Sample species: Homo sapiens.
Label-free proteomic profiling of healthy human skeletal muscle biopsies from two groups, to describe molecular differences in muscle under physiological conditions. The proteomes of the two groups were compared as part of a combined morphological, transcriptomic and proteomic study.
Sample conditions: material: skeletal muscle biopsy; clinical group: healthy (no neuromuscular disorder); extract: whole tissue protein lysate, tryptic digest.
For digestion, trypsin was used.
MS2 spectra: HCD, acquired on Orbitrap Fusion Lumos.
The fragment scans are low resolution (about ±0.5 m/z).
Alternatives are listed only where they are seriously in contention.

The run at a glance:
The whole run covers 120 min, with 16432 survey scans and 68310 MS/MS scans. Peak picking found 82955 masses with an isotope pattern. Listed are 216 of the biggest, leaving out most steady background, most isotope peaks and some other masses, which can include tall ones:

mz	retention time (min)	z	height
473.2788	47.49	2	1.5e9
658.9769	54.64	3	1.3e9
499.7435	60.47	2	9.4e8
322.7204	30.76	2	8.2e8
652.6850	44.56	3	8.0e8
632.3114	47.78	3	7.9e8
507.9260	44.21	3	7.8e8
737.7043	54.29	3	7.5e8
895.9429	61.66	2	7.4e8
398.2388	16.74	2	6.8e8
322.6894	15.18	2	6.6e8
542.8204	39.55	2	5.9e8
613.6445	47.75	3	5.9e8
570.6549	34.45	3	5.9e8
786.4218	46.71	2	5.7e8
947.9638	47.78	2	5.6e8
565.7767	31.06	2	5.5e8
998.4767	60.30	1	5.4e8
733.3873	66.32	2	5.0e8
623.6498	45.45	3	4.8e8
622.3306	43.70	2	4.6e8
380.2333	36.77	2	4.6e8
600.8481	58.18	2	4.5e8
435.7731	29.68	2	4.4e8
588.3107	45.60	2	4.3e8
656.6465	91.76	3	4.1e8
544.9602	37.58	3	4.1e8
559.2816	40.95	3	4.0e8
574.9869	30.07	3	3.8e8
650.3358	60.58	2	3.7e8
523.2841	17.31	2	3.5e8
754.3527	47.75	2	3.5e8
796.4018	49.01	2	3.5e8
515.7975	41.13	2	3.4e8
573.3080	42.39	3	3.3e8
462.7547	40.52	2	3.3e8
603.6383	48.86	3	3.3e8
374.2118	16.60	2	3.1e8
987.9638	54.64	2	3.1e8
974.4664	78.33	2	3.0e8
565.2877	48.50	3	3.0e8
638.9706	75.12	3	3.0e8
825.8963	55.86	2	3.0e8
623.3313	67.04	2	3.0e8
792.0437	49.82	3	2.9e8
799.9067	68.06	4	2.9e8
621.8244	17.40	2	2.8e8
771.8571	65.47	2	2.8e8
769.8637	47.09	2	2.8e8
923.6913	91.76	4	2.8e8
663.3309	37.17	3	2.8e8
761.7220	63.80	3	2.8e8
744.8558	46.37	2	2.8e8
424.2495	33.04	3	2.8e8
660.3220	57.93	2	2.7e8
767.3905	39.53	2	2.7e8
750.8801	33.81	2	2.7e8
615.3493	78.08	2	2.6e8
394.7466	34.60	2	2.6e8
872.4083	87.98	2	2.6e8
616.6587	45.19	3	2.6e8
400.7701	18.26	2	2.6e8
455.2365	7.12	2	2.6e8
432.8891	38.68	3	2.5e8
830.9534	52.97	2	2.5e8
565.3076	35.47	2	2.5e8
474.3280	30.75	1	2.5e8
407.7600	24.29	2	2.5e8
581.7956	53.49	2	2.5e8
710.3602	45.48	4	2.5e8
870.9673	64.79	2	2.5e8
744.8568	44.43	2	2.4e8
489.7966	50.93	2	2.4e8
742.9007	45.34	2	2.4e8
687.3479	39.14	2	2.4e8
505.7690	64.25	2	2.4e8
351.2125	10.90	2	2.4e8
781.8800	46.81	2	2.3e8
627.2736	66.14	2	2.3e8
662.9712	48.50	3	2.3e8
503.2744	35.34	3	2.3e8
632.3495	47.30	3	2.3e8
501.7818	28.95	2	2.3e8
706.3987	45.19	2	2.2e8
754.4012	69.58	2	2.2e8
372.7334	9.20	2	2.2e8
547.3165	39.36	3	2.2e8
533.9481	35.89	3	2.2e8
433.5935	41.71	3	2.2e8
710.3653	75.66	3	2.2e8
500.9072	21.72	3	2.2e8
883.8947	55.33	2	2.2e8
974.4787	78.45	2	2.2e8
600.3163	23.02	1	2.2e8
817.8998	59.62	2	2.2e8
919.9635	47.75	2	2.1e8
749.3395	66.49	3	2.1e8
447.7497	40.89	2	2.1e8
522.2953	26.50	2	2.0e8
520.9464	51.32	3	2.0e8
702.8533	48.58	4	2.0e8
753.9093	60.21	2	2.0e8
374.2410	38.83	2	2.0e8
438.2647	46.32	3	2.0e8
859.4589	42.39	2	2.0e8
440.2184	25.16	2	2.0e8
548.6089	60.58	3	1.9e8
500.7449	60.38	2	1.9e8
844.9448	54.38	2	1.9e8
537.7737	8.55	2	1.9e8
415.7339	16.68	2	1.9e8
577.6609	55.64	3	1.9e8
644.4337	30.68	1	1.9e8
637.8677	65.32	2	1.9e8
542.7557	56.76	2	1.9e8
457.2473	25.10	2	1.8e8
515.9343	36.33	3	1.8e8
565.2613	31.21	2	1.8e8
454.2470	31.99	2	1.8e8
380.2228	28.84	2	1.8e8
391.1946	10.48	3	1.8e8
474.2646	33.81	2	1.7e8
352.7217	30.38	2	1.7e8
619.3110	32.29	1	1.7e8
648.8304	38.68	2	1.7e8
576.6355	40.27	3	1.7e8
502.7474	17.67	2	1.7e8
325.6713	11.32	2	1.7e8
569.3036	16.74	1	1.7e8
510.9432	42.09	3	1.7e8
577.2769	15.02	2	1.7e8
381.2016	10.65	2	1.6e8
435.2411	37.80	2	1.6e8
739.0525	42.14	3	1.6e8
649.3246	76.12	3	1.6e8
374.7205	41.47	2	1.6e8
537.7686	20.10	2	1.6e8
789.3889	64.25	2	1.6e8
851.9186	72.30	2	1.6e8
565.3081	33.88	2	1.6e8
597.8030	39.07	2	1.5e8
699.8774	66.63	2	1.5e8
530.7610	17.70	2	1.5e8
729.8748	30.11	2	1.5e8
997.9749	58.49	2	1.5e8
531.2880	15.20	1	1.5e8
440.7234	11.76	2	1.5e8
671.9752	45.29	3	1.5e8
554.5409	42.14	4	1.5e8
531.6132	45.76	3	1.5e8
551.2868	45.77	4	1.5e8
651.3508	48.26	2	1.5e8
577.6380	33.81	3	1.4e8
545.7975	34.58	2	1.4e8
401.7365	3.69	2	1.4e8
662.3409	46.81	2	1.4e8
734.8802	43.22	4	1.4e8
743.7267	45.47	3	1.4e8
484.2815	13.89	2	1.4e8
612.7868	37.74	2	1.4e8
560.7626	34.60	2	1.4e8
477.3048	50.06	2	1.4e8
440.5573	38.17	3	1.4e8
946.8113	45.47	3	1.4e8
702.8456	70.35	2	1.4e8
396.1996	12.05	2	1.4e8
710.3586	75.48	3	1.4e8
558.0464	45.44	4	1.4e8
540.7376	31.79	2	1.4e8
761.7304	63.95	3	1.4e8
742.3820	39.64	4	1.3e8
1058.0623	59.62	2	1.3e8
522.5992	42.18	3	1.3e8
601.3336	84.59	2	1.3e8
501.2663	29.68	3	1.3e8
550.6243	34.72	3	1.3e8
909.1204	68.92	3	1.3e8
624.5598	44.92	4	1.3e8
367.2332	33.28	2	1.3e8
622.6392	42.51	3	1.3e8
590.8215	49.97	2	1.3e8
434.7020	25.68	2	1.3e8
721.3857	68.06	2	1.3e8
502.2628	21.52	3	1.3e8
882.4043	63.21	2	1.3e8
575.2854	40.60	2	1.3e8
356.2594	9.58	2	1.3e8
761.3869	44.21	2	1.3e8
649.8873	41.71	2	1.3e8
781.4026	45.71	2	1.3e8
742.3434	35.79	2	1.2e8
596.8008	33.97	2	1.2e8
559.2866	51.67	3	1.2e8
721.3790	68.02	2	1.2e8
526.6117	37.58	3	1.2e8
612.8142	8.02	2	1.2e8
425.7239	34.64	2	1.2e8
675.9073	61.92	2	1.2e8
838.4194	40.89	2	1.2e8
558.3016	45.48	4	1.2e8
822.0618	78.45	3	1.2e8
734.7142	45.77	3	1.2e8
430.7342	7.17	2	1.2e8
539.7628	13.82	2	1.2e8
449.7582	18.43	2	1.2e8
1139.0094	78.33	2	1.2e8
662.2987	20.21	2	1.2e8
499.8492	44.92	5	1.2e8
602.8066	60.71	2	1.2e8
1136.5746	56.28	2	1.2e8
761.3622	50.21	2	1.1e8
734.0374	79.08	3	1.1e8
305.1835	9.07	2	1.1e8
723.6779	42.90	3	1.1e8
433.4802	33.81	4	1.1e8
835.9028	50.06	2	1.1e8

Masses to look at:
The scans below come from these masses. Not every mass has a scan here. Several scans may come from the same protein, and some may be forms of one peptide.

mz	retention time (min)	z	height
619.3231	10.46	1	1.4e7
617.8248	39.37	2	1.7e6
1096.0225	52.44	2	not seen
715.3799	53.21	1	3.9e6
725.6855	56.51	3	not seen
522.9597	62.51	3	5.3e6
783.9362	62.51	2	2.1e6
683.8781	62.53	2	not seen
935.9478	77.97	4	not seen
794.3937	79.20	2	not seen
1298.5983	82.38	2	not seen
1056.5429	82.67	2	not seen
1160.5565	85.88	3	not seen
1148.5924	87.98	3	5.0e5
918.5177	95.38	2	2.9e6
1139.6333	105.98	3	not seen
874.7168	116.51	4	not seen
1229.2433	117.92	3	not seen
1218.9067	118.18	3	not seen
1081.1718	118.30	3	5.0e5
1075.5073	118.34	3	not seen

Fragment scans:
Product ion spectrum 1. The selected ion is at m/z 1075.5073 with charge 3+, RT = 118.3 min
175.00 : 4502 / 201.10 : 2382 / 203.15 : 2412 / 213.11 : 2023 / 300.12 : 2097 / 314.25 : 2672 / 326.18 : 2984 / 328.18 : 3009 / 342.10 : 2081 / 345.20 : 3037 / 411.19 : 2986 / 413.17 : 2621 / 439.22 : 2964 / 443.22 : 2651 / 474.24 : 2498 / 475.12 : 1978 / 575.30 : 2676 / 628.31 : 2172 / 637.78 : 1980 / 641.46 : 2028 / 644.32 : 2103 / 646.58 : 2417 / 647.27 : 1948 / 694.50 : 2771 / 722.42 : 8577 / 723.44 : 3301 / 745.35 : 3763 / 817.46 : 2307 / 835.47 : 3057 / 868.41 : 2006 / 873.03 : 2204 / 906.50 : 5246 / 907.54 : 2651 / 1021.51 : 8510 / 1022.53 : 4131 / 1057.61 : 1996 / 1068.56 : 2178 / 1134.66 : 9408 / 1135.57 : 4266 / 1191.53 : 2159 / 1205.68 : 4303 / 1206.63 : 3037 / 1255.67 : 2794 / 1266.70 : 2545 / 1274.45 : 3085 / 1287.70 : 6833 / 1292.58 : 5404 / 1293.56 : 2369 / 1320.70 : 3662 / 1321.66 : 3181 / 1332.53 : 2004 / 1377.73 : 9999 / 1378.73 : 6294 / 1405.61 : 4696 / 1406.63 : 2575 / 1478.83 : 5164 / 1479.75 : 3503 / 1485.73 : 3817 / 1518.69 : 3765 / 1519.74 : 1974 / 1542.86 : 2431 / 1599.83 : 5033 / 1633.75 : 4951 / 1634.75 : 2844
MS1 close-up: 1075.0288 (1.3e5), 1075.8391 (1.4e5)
Top candidate: AMVSDDRGEDDTILDLTGDALDAIFTELGR - probable, 90%
From: Myomesin-3 (MYOM3, Q5VTT5)
Annotation: y1 or a2 175.00, b2 203.15, y3-17 328.18, y3 345.20, y4 474.24, y5 575.30, y6 722.42, y6 isotope 723.44, b15(2+) or y7-18 817.46, y7 835.47, y8 906.50, y8 isotope 907.54, y9 1021.51, y9 isotope 1022.53, y10 1134.66, y10 isotope 1135.57, b11 1191.53, y11 1205.68, y11 isotope 1206.63, b12 1292.58, b12 isotope 1293.56, y12 1320.70, y12 isotope 1321.66, y13 1377.73, y13 isotope 1378.73, b13 1405.61, b13 isotope 1406.63, y14 1478.83, y14 isotope 1479.75, b14 1518.69, b14 isotope 1519.74, b15 1633.75, b15 isotope 1634.75

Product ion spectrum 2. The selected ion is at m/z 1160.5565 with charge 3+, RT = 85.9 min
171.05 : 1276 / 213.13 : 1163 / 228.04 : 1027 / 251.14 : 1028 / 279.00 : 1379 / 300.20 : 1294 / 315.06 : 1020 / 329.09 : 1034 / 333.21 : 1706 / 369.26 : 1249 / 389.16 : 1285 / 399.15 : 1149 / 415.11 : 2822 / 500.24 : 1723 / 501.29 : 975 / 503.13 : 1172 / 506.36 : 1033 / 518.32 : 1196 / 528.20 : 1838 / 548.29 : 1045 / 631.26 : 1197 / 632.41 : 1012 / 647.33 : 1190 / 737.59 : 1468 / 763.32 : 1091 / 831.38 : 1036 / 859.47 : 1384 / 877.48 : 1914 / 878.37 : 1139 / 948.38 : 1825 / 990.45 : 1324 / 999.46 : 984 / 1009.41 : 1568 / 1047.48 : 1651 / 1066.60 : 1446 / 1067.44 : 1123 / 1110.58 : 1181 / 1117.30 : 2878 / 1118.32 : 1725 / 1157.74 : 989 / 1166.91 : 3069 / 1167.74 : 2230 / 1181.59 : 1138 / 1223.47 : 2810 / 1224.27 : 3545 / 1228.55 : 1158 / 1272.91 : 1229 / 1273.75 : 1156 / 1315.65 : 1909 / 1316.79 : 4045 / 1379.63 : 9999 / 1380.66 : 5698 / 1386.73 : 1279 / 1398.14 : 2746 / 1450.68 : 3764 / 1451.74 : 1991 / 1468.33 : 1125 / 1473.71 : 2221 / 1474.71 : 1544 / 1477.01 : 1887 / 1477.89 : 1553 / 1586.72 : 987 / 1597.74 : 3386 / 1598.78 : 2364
Top candidate: GLEDLGTYSVIVTDADEDISASHTLTEEELEK - confident, 99%
From: Myomesin-3 (MYOM3, Q5VTT5)
Annotation: b2 171.05, b3 300.20, y3 389.16, b4 415.11, y4-18 or a5 500.24, y4 518.32, b5 528.20, y5 647.33, y13(2+) 737.59, b8-18 831.38, y7-18 859.47, y7 877.48, y7 isotope 878.37, y8 990.45, y18(2+) 1009.41, b20(2+) 1047.48, y19(2+) 1066.60, y20(2+) 1117.30, y21-18(2+) 1157.74, y21(2+) 1166.91, y22(2+) 1223.47, y10 1228.55, y23(2+) 1272.91, y11 1315.65, y12 1386.73, y25(2+) 1398.14, y13 1473.71, y13 isotope 1474.71, y27(2+) 1477.01, y14 1586.72

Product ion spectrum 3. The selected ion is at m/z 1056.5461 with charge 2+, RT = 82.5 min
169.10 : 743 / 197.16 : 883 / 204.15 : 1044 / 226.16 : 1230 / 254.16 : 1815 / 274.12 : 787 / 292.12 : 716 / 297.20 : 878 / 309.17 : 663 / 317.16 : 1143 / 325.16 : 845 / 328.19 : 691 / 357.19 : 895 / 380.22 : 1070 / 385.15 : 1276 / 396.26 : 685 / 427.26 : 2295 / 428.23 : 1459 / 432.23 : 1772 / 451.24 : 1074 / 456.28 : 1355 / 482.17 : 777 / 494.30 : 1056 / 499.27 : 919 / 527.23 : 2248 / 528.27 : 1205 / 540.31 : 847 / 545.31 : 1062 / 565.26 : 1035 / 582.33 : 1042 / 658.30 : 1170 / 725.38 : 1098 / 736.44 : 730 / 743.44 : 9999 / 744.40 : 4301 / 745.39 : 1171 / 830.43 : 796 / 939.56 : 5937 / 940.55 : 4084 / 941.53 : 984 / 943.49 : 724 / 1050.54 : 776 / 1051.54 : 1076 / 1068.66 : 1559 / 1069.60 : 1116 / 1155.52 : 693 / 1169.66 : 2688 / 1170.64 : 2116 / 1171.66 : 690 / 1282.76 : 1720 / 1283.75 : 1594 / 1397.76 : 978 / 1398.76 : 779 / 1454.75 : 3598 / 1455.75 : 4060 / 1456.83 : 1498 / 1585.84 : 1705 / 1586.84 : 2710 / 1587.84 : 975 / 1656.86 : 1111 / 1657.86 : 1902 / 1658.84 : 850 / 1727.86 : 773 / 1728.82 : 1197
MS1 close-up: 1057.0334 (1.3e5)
Top candidate: GPVMAAMGDLTEPVPTLDLGK - probable, 90%
From: Myozenin-3 (MYOZ3, Q8TDC0)
Annotation: y2 204.15, a3 226.16, b3 254.16, y3 317.16, a4 357.19, b4 385.15, y4 432.23, b5 456.28, a6 499.27, b6 527.23, y5 545.31, b7 658.30, y7-18 725.38, y7 743.44, y7 isotope 744.40, b9 830.43, y9 939.56, y9 isotope 940.55, b10 943.49, y10-18 1050.54, y10-17 1051.54, y10 1068.66, y10 isotope 1069.60, b12-18 1155.52, y11 1169.66, y11 isotope 1170.64, y12 1282.76, y12 isotope 1283.75, y13 1397.76, y13 isotope 1398.76, y14 1454.75, y14 isotope 1455.75, y15 1585.84, y16 1656.86, y17 1727.86

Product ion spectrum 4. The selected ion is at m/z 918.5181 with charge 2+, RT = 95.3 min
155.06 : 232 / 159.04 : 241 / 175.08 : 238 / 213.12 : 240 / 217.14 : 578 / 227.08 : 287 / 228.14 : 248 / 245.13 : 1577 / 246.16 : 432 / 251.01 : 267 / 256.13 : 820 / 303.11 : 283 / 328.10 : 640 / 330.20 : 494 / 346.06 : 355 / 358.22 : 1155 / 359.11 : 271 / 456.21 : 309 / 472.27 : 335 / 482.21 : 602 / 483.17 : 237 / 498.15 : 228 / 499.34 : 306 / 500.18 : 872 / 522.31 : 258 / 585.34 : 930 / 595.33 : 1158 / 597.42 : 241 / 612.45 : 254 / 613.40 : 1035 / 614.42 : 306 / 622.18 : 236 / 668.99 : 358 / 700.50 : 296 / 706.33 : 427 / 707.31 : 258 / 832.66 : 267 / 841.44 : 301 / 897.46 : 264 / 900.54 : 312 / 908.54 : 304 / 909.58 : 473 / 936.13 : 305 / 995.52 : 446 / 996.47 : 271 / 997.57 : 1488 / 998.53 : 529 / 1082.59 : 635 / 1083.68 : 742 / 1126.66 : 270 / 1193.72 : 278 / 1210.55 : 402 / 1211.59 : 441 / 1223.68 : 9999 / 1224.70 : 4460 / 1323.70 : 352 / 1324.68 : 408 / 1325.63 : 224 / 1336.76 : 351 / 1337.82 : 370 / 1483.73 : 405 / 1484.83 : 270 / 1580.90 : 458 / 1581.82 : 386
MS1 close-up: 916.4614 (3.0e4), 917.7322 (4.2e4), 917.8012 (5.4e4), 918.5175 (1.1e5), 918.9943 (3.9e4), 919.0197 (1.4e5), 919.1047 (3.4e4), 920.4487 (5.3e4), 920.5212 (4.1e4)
Top candidate: PGTPFIPEPLSGLELLR - confident, 99%
From: Myozenin-3 (MYOZ3, Q8TDC0)
Annotation: b2 155.06, y1 175.08, b3 256.13, a5 472.27, b5-18 482.21, y9(2+) 499.34, b5 500.18, a6 585.34, b6-18 595.33, y11(2+) 612.45, b6 613.40, b6 isotope 614.42, y12(2+) 668.99, y6 700.50, y15(2+) 841.44, y8 900.54, a9 908.54, precursor-18(2+) 909.58, y9 997.57, y9 isotope 998.53, y10 1126.66, b12 1193.72, y11 1223.68, y11 isotope 1224.70, y12 1336.76, y12 isotope 1337.82, y14 1580.90, y14 isotope 1581.82

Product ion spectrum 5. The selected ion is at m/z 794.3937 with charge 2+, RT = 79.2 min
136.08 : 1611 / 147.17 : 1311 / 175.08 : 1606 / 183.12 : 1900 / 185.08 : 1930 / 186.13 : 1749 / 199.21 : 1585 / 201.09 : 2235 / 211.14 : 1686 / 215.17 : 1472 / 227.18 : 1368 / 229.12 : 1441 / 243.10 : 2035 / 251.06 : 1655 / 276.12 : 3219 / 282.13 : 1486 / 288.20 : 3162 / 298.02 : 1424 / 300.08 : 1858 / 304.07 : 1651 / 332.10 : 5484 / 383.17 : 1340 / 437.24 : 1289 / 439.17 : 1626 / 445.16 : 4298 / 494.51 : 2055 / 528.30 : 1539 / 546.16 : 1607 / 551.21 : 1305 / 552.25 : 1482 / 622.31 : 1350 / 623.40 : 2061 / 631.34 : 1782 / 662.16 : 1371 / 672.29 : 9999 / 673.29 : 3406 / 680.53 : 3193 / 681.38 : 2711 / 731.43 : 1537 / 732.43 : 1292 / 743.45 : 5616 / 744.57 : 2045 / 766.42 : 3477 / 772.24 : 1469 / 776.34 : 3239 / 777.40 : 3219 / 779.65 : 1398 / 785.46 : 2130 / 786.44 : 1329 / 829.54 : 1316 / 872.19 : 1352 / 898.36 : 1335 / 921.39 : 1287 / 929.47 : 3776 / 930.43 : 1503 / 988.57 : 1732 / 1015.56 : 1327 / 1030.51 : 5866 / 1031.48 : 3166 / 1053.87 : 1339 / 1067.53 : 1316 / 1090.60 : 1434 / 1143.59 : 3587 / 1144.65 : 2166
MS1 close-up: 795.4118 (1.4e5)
Top candidate: DCLILTWAPPSDTR - probable, 90%
From: Myomesin-3 (MYOM3, Q5VTT5)
Annotation: y1 175.08, b2-18 201.09, y2 276.12, a3 304.07, b3 332.10, b4 445.16, a6 631.34, y6 672.29, y6 isotope 673.29, y7 743.45, y7 isotope 744.57, precursor-18(2+) 785.46, b8-18 898.36, y8 929.47, y8 isotope 930.43, y9 1030.51, y9 isotope 1031.48, y10 1143.59, y10 isotope 1144.65

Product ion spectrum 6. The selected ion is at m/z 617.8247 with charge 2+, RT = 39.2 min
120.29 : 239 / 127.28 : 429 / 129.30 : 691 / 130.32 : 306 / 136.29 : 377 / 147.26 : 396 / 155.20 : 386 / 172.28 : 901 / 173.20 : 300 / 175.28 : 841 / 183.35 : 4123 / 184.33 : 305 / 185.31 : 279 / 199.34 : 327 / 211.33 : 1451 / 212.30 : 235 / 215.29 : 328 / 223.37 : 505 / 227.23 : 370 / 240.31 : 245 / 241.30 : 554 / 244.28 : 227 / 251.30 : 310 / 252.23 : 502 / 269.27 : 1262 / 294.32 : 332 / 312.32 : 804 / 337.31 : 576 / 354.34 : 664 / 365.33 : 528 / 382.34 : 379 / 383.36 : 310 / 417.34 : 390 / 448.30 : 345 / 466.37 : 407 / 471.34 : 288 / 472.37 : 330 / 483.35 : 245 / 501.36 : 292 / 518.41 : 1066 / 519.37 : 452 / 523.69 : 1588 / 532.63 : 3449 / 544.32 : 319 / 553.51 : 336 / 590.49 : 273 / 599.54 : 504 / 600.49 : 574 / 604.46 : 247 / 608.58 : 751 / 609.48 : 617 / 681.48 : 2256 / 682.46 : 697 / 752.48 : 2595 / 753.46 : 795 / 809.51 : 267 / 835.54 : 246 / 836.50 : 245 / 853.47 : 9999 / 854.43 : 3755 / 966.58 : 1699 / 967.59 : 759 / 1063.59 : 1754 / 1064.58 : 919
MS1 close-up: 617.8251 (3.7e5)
Top candidate: GNPITAYTIER - confident, 99%
From: Myomesin-3 (MYOM3, Q5VTT5)
Annotation: immonium Y 136.29, b2-17 155.20, b2 172.28, y1 175.28, a3 241.30, b3-18 251.30, b3-17 252.23, b3 269.27, a4 354.34, b4-17 365.33, b4 382.34, y3 417.34, b5-17 466.37, b5 483.35, y4-17 501.36, y4 518.41, y4 isotope 519.37, y9-18(2+) 523.69, y9(2+) 532.63, y5 681.48, y5 isotope 682.46, y6 752.48, y6 isotope 753.46, y7-18 835.54, y7 853.47, y7 isotope 854.43, y8 966.58, y8 isotope 967.59, y9 1063.59, y9 isotope 1064.58

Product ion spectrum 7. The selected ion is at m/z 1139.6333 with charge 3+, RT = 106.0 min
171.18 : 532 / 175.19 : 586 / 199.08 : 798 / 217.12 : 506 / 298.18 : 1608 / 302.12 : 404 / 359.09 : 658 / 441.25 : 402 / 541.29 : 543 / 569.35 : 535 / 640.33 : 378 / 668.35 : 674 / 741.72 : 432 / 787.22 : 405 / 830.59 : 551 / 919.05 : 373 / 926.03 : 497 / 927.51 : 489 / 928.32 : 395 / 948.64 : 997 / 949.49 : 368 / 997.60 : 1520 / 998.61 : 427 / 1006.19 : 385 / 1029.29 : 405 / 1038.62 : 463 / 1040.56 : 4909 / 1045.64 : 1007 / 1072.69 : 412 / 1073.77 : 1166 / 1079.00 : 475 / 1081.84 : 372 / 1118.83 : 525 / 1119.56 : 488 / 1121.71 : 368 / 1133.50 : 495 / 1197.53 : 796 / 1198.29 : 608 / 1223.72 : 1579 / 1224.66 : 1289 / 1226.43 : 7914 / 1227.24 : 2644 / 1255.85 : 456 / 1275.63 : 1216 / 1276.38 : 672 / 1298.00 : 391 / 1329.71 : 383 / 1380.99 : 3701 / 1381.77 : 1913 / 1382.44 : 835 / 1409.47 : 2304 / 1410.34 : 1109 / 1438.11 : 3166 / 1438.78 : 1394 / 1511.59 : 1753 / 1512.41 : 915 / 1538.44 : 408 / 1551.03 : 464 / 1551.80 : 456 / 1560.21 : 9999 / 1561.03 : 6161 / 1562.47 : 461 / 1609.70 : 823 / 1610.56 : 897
Top candidate: TPVPFGGPLVGGTFPRPGTPFIPEPLSGLELLR via the M+1 peak - probable, 90%
From: Myozenin-3 (MYOZ3, Q8TDC0)
Annotation: a2 171.18, y1 175.19, b2 199.08, b3 298.18, b17-18(2+) 830.59, y9 997.60, y9 isotope 998.61, b21(2+) or y30(3+) 1040.56, y20(2+) 1118.83, precursor-18(3+) 1133.50, y22(2+) 1197.53, y11 1223.72, y11 isotope 1224.66, y23(2+) 1226.43, y24(2+) 1275.63, y26(2+) 1380.99, y27(2+) 1409.47, y28(2+) 1438.11, y29(2+) 1511.59, y30-18(2+) 1551.03, y30(2+) 1560.21, y31(2+) 1609.70

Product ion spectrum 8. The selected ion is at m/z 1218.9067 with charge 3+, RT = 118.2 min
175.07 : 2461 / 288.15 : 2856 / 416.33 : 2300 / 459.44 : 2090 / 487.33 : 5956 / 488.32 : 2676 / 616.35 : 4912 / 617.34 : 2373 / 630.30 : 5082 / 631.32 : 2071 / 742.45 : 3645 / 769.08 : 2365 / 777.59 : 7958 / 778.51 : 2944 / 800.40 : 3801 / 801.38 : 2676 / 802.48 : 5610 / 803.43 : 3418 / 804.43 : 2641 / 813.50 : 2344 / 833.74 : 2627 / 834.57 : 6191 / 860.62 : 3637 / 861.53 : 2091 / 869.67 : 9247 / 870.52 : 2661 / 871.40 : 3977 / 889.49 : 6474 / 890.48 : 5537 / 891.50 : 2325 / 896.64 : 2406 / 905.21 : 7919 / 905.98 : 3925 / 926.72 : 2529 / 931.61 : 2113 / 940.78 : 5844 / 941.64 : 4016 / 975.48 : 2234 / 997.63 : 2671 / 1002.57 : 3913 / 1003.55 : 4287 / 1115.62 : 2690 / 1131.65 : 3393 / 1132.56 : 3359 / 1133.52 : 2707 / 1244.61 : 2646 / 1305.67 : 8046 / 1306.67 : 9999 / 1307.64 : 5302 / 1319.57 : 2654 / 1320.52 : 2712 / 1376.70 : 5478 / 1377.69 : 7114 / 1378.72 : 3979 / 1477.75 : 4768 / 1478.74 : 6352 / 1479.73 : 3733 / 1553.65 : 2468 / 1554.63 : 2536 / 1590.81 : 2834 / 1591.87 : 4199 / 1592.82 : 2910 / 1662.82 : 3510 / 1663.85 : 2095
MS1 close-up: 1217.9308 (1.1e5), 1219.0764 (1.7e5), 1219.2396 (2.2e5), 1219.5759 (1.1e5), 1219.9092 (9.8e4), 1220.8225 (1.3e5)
Top candidate: none found

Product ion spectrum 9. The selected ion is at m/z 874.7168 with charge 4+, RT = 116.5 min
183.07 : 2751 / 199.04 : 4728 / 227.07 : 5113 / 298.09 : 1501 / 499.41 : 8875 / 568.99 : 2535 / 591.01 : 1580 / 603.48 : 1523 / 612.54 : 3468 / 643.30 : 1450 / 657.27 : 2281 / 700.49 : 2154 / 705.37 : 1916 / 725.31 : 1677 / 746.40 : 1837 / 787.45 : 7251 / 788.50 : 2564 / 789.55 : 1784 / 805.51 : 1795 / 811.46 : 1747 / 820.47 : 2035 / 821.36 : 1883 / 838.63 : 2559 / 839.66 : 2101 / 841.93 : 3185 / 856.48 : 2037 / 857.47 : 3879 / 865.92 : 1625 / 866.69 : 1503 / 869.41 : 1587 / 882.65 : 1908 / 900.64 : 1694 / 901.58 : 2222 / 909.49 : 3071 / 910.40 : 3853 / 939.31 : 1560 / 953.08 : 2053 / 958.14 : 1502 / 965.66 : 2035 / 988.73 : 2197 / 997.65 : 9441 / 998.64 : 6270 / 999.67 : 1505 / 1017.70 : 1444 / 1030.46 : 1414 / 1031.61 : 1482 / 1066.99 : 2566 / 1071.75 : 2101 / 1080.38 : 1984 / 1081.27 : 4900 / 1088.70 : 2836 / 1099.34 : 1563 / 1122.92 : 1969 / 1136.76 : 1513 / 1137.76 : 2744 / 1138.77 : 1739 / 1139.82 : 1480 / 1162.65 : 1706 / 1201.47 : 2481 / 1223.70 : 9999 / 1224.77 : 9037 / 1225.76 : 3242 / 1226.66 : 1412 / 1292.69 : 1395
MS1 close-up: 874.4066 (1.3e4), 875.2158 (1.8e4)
Against scan 4, the neutral mass is about 1659.82 Da heavier. Recurring here: scan 4's y6, y8, y9, y9(2+), y11 and y11(2+).
Top candidate: TPVPFGGPLVGGTFPRPGT[+79.9663]PFIPEPLSGLELLR - likely, 65% / TPVPFGGPLVGGT[+79.9663]FPRPGTPFIPEPLSGLELLR - unlikely, 5% / another sequence or form - unlikely, 30%
From: Myozenin-3 (MYOZ3, Q8TDC0), if the peptide is right
Annotation for the leading candidate: b2 199.04, b3 298.09, y9(2+) 499.41, y11(2+) 612.54, y5 643.30, y6 700.49, y7 787.45, y7 isotope 788.50, y8 900.64, y16(2+) 910.40, b10 965.66, y9 997.65, y9 isotope 998.64, b21-98(2+) 1031.61, b21-18(2+) 1071.75, b23-98(2+) 1136.76, b13-18 1162.65, b24-98(2+) 1201.47, y11 1223.70, y11 isotope 1224.77

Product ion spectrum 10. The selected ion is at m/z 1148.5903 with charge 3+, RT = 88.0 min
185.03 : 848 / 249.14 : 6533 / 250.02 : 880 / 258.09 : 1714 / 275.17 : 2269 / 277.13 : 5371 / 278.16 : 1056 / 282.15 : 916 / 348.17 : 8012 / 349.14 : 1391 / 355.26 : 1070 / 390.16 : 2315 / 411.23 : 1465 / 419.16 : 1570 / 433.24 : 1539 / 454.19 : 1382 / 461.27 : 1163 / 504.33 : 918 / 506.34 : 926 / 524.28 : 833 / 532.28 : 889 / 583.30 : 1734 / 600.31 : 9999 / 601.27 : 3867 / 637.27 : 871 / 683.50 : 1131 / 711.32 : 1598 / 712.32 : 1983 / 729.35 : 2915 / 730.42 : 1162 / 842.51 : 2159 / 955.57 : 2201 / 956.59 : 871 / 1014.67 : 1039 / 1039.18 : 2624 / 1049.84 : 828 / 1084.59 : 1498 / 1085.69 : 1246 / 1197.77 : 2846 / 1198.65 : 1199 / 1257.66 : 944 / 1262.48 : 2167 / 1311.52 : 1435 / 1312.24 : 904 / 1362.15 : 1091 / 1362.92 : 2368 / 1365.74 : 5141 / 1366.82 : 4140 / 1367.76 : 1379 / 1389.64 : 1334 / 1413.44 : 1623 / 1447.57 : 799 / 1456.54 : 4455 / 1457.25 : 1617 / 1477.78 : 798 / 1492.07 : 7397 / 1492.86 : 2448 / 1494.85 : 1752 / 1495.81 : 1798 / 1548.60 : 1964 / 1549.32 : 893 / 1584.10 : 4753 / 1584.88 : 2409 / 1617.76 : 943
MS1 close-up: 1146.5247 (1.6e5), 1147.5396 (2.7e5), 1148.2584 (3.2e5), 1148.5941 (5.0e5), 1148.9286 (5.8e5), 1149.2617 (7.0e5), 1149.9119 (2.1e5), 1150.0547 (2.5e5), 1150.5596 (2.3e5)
Top candidate: not identified

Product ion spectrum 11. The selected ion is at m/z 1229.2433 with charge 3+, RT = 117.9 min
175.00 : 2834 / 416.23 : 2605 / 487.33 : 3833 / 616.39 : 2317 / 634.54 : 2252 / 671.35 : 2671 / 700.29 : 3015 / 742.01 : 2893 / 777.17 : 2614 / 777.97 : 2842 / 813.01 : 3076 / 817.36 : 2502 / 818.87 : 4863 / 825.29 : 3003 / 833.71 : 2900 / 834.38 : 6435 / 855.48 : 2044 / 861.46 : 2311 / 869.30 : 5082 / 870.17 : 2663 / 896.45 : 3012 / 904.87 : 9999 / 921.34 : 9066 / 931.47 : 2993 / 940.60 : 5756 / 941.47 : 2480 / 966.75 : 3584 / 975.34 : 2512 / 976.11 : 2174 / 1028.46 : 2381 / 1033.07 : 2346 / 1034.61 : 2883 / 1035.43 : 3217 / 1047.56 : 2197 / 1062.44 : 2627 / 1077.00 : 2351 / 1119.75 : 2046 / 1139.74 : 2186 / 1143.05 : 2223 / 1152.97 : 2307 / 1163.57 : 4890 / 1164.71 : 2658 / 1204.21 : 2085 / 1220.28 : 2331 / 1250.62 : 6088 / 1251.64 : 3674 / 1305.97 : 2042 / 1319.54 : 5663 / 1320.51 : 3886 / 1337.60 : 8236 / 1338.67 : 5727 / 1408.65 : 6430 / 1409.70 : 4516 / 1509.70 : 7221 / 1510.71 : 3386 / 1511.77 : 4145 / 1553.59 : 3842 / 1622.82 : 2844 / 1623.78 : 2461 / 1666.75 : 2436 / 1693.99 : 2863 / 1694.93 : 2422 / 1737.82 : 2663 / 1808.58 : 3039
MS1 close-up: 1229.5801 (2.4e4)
Top candidate: SSEEEHEFSAADYALAAALALTASSELSW[+31.9898]EAQLR - probable, 90%
From: Myomesin-3 (MYOM3, Q5VTT5)
Annotation: b2 or y1 175.00, y3 416.23, y4 487.33, y5 616.39, b13(2+) 742.01, b14(2+) 777.17, y6-17 817.36, b15(2+) 833.71, y6 834.38, b16(2+) 869.30, b17(2+) 904.87, y7 921.34, b18(2+) 940.60, b8 975.34, y8 1034.61, b9 1062.44, b22(2+) 1139.74, y9 1163.57, y9 isotope 1164.71, y10 1250.62, y10 isotope 1251.64, b12 1319.54, b12 isotope 1320.51, y11 1337.60, y11 isotope 1338.67, y12 1408.65, y12 isotope 1409.70, y13 1509.70, y13 isotope 1510.71, b14 1553.59, y14 1622.82, y14 isotope 1623.78, b15 1666.75, y15 1693.99, y15 isotope 1694.93, b16 1737.82

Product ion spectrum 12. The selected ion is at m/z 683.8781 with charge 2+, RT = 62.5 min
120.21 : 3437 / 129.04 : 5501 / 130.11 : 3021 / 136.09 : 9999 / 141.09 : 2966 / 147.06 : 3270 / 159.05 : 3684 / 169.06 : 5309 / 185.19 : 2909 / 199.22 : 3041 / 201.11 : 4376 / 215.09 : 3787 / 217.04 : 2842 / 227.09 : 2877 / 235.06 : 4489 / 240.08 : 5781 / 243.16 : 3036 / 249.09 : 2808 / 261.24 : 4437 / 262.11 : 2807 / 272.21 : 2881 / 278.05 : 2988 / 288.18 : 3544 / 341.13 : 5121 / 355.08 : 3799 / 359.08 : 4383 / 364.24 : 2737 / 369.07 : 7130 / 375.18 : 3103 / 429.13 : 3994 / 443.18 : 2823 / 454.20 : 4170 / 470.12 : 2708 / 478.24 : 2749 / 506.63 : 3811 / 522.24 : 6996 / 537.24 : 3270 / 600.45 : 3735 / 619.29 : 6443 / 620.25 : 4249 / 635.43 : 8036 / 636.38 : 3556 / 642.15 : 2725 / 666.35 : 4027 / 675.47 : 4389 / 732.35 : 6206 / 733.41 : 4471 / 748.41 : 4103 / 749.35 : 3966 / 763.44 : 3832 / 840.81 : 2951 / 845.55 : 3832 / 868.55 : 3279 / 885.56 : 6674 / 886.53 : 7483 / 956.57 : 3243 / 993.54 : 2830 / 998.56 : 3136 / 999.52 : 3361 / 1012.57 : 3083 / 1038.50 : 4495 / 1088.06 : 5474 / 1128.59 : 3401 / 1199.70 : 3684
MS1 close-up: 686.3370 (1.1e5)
Top candidate: PAAELHLIFNNK - confident, 99%
From: Myomesin-3 (MYOM3, Q5VTT5)
Annotation: y1-18 129.04, a2 141.09, y1 147.06, b2 169.06, b3 240.08, y2-18 243.16, y2 261.24, b4 369.07, y3 375.18, y7(2+) 443.18, y4 522.24, b6 619.29, y5 or y11(2+) 635.43, b7 732.35, y6 748.41, b8 845.55, y7 885.56, y8 998.56

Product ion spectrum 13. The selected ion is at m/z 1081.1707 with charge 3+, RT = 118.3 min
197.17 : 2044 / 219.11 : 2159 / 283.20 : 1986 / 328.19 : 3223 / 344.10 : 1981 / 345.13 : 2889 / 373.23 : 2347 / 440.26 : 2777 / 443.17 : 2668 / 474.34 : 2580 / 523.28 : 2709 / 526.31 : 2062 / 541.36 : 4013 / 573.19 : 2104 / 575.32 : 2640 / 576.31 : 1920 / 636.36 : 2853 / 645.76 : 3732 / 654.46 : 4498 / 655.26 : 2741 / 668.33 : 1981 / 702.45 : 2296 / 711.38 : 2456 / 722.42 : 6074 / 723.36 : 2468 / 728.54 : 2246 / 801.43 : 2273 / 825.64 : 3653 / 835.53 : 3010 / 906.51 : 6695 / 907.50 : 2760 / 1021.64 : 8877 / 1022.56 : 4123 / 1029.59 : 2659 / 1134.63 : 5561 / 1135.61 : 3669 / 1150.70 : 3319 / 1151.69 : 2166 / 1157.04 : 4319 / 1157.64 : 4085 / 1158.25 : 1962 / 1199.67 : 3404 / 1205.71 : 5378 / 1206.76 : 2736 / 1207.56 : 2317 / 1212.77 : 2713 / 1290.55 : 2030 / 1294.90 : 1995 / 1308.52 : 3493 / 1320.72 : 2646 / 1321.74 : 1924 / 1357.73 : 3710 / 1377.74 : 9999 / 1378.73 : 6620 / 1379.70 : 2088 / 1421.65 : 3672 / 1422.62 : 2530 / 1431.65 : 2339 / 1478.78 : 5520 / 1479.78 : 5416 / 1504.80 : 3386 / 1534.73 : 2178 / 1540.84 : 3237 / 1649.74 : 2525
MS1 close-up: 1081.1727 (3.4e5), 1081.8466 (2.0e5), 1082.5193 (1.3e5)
Top candidate: AM[+15.9949]VSDDRGEDDTILDLTGDALDAIFTELGR via the M+1 peak - likely, 65% / another sequence or form - unlikely, 35%
From: Myomesin-3 (MYOM3, Q5VTT5), if the peptide is right
Annotation: b2 219.11, y3-17 328.19, y3 345.13, y4 474.34, y5 575.32, b13(2+) 711.38, y6 722.42, y6 isotope 723.36, b15(2+) 825.64, y7 835.53, y8 906.51, y8 isotope 907.50, y9 1021.64, y9 isotope 1022.56, y10 1134.63, y10 isotope 1135.61, y11 1205.71, y11 isotope 1206.76, b12-18 1290.55, y24-18(2+) 1294.90, b12 1308.52, y12 1320.72, y12 isotope 1321.74, y13 1377.74, y13 isotope 1378.73, b13 1421.65, b13 isotope 1422.62, y14 1478.78, y14 isotope 1479.78, b14 1534.73, b15 1649.74

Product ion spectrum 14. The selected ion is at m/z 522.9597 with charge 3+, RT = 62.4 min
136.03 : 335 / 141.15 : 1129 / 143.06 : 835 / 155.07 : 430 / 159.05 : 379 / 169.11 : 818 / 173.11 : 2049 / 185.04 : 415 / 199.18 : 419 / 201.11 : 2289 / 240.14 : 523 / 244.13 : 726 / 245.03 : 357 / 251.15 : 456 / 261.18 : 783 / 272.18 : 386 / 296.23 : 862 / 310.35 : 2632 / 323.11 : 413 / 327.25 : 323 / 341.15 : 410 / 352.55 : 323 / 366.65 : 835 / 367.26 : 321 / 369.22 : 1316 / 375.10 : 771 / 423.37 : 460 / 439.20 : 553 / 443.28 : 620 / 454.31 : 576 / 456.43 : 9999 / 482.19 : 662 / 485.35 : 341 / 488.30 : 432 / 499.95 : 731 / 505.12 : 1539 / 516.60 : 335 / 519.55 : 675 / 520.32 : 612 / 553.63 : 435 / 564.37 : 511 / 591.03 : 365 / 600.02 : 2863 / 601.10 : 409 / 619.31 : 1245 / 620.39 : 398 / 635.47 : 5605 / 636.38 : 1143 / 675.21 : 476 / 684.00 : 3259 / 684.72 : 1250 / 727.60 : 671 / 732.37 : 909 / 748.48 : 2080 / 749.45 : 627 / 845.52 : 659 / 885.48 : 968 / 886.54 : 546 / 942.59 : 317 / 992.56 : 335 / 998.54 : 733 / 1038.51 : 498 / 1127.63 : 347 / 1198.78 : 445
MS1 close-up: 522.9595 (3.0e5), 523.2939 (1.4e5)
Relative to scan 12, the neutral mass is about 200.12 Da heavier. Recurring here: that scan's y2, y3, y6, y7, y7(2+) and y8. Moved by the same mass: scan 12's b2 to 369.22 (b4 here).
Top candidate: LSPAAELHLIFNNK - confident, 99%
From: Myomesin-3 (MYOM3, Q5VTT5)
Annotation: a2 173.11, b2 201.11, y2-17 244.13, y2 261.18, y7(3+) 296.23, b4 369.22, y3 375.10, y7(2+) 443.28, y12(3+) 456.43, y8(2+) 499.95, y9(2+) 564.37, y10(2+) 600.02, y11(2+) or y5 635.47, y12(2+) 684.00, y13(2+) 727.60, y6 748.48, y6 isotope 749.45, y7 885.48, y7 isotope 886.54, y8 998.54, y9 1127.63, y10 1198.78

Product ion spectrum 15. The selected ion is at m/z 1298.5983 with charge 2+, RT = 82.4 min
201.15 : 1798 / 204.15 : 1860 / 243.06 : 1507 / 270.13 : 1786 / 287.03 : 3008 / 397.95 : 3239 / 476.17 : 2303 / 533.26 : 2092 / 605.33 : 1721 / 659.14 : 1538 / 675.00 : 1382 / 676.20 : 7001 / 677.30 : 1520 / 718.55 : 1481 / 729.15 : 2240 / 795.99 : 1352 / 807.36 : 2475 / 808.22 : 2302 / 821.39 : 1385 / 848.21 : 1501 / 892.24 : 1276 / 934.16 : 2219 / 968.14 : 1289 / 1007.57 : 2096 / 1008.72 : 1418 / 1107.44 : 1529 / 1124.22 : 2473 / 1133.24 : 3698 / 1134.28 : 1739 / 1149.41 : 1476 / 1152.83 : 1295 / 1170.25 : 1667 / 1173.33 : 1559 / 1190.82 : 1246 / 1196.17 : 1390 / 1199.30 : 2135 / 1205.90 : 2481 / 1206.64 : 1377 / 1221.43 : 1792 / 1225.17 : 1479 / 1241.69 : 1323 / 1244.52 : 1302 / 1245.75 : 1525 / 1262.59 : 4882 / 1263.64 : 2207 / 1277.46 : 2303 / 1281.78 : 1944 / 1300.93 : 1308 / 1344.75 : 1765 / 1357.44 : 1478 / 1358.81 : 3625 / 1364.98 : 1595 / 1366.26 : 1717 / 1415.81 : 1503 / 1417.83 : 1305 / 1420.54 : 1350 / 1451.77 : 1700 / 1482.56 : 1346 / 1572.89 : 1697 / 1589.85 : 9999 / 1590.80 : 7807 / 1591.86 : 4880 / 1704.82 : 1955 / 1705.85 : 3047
Top candidate: AEMPDGQYDPETGTGLLCIEELSK - probable, 90%
From: Myomesin-3 (MYOM3, Q5VTT5)
Annotation: b2 201.15, y4 476.17, y5 605.33, y6 718.55, b7 729.15, y7 821.39, b8 892.24, b9 1007.57, b9 isotope 1008.72, y21(2+) 1133.24, y12-18 1244.52, y12 1262.59, y12 isotope 1263.64, y15 1589.85, y15 isotope 1590.80, y16 1704.82

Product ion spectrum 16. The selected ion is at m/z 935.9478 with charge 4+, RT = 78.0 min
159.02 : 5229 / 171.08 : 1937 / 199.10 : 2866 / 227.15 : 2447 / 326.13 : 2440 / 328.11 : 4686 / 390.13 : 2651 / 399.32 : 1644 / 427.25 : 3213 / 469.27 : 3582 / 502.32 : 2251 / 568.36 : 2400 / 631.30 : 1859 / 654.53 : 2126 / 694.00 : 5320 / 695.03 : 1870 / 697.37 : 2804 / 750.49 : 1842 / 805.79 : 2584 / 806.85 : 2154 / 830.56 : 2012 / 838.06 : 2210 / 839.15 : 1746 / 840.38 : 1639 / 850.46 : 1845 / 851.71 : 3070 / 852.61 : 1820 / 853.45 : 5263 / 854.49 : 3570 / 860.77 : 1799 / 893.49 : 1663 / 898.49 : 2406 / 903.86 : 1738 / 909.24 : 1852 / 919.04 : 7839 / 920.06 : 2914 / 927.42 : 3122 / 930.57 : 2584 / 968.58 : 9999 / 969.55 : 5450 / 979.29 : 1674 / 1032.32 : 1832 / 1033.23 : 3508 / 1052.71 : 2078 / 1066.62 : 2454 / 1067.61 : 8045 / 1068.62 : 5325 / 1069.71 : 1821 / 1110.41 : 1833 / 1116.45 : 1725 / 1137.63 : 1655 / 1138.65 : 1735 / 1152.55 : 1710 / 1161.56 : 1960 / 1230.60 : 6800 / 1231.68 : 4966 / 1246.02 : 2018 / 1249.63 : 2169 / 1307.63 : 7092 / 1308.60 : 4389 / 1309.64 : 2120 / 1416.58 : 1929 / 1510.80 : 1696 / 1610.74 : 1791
Top candidate: TPEVTCVVVDVSHEDPEVQFNWYVDGVEVHNAK - probable, 90%
From: Immunoglobulin heavy constant gamma 2 (IGHG2, P01859)
Annotation: immonium W 159.02, a2 171.08, b2 199.10, b3 328.11, b4 427.25, y4 469.27, y5 568.36, b6 631.30, y6 697.37, b15(2+) 805.79, y8 853.45, b17(2+) 919.04, y9 or b18(2+) 968.58, y10 1067.61, y10 isotope 1068.62, y30(3+) 1138.65, y11 1230.60, y11 isotope 1231.68, y12 1416.58, b15 1610.74

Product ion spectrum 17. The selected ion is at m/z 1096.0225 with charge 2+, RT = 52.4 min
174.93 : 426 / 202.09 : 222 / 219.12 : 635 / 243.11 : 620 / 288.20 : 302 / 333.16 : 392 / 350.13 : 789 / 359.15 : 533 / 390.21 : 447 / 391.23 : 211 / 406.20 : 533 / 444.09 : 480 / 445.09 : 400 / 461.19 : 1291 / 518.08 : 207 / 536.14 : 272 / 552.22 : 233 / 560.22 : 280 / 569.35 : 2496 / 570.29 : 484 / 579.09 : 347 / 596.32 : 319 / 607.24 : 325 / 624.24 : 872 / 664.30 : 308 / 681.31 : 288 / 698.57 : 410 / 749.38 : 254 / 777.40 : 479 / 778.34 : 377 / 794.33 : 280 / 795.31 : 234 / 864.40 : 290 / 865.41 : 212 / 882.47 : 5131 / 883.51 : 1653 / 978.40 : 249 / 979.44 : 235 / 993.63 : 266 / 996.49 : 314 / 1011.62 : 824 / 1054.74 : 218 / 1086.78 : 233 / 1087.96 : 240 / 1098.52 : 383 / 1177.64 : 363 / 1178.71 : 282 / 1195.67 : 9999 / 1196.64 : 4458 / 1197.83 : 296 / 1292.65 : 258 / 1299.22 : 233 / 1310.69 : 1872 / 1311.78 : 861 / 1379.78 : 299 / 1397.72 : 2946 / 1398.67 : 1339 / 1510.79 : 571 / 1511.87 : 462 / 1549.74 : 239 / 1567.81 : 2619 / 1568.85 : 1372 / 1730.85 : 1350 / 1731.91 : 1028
Top candidate: AM[+15.9949]NQYGLSDPSEPSEPIALR - confident, 99%
From: Myomesin-3 (MYOM3, Q5VTT5)
Annotation: b2-17 202.09, b2 219.12, y2 288.20, b3 333.16, y3 359.15, b4-17 444.09, b4 461.19, y5 569.35, y5 isotope 570.29, a5 596.32, b5-17 607.24, b5 624.24, b6-17 664.30, b6 681.31, y6 698.57, b7-17 777.40, b7 794.33, b8-17 864.40, y8 882.47, y8 isotope 883.51, b9-18 978.40, y9-18 993.63, b9 996.49, y9 1011.62, y10 1098.52, y11-18 1177.64, y11 1195.67, y11 isotope 1196.64, y12 1310.69, y12 isotope 1311.78, y13-18 1379.78, y13 1397.72, y13 isotope 1398.67, y14 1510.79, y14 isotope 1511.87, y15-18 1549.74, y15 1567.81, y15 isotope 1568.85, y16 1730.85, y16 isotope 1731.91

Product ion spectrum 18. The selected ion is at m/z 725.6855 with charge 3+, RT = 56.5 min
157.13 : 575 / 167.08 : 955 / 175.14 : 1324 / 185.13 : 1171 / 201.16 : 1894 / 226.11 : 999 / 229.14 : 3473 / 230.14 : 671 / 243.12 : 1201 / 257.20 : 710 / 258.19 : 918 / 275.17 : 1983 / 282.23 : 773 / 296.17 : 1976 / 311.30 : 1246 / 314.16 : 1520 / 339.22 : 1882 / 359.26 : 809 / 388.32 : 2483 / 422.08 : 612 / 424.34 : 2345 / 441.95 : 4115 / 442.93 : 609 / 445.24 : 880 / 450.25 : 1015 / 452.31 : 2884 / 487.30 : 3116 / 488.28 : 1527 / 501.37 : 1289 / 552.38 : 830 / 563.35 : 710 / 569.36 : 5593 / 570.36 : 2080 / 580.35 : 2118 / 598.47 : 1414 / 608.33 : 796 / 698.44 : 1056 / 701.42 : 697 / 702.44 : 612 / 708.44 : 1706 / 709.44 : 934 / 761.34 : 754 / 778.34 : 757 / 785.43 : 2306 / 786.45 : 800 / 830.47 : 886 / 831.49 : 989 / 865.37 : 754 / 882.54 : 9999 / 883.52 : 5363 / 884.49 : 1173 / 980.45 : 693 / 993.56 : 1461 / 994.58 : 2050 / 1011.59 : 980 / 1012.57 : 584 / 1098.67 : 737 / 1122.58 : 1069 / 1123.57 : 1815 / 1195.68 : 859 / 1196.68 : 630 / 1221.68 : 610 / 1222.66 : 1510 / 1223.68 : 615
Relative to scan 17, this peptide measures about 16.00 Da lighter. Recurring here: that scan's y3, y5, y6, y8, y9, y10 and y11. Moved by the same mass: scan 17's b4 to 445.24, b5 to 608.33, b7 to 778.34, b9 to 980.45.
Top candidate: AMNQYGLSDPSEPSEPIALR - confident, 99%
From: Myomesin-3 (MYOM3, Q5VTT5)
Annotation: y1-18 157.13, y1 175.14, b2-18 185.13, y3 359.26, y8(2+) 441.95, b4 445.24, y5-17 552.38, y5 569.36, y5 isotope 570.36, a5 580.35, y11(2+) 598.47, b5 608.33, y6 698.44, b7-17 761.34, b7 778.34, y7 785.43, y7 isotope 786.45, b8 865.37, y8 882.54, y8 isotope 883.52, b9 980.45, y9-18 993.56, y9-17 994.58, y9 1011.59, y9 isotope 1012.57, y10 1098.67, y11 1195.68, y11 isotope 1196.68

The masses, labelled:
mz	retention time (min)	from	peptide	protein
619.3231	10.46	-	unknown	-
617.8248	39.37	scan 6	GNPITAYTIER	MYOM3
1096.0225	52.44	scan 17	AM[+15.9949]NQYGLSDPSEPSEPIALR	MYOM3
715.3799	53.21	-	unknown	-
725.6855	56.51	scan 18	AMNQYGLSDPSEPSEPIALR	MYOM3
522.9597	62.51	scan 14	LSPAAELHLIFNNK	MYOM3
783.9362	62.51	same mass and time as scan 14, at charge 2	LSPAAELHLIFNNK	MYOM3
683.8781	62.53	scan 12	PAAELHLIFNNK	MYOM3
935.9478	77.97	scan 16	TPEVTCVVVDVSHEDPEVQFNWYVDGVEVHNAK	IGHG2
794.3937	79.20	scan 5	DCLILTWAPPSDTR	MYOM3
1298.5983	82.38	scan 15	AEMPDGQYDPETGTGLLCIEELSK	MYOM3
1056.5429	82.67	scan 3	GPVMAAMGDLTEPVPTLDLGK	MYOZ3
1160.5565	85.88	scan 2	GLEDLGTYSVIVTDADEDISASHTLTEEELEK	MYOM3
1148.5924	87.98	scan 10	unknown	-
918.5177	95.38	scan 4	PGTPFIPEPLSGLELLR	MYOZ3
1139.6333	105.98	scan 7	TPVPFGGPLVGGTFPRPGTPFIPEPLSGLELLR via the M+1 peak	MYOZ3
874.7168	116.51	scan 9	TPVPFGGPLVGGTFPRPGT[+79.9663]PFIPEPLSGLELLR (uncertain)	MYOZ3, if the peptide is right
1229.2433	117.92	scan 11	SSEEEHEFSAADYALAAALALTASSELSW[+31.9898]EAQLR	MYOM3
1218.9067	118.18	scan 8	unknown	-
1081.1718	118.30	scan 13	AM[+15.9949]VSDDRGEDDTILDLTGDALDAIFTELGR via the M+1 peak (uncertain)	MYOM3, if the peptide is right
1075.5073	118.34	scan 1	AMVSDDRGEDDTILDLTGDALDAIFTELGR	MYOM3

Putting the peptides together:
- Scans 1, 2, 5, 6, 11, 12, 14, 15, 17 and 18: 9 peptides of Myomesin-3 (MYOM3, Q5VTT5). These scans cover residues 53-86, 387-411, 577-596, 962-993, 1031-1044, 1158-1181 and 1189-1218 of its 1437 residues. Scan 13 may belong here too.
- Scans 3, 4 and 7: 3 peptides of Myozenin-3 (MYOZ3, Q8TDC0). These scans cover residues 8-28 and 197-229 of its 251 residues. Scan 9 may belong here too.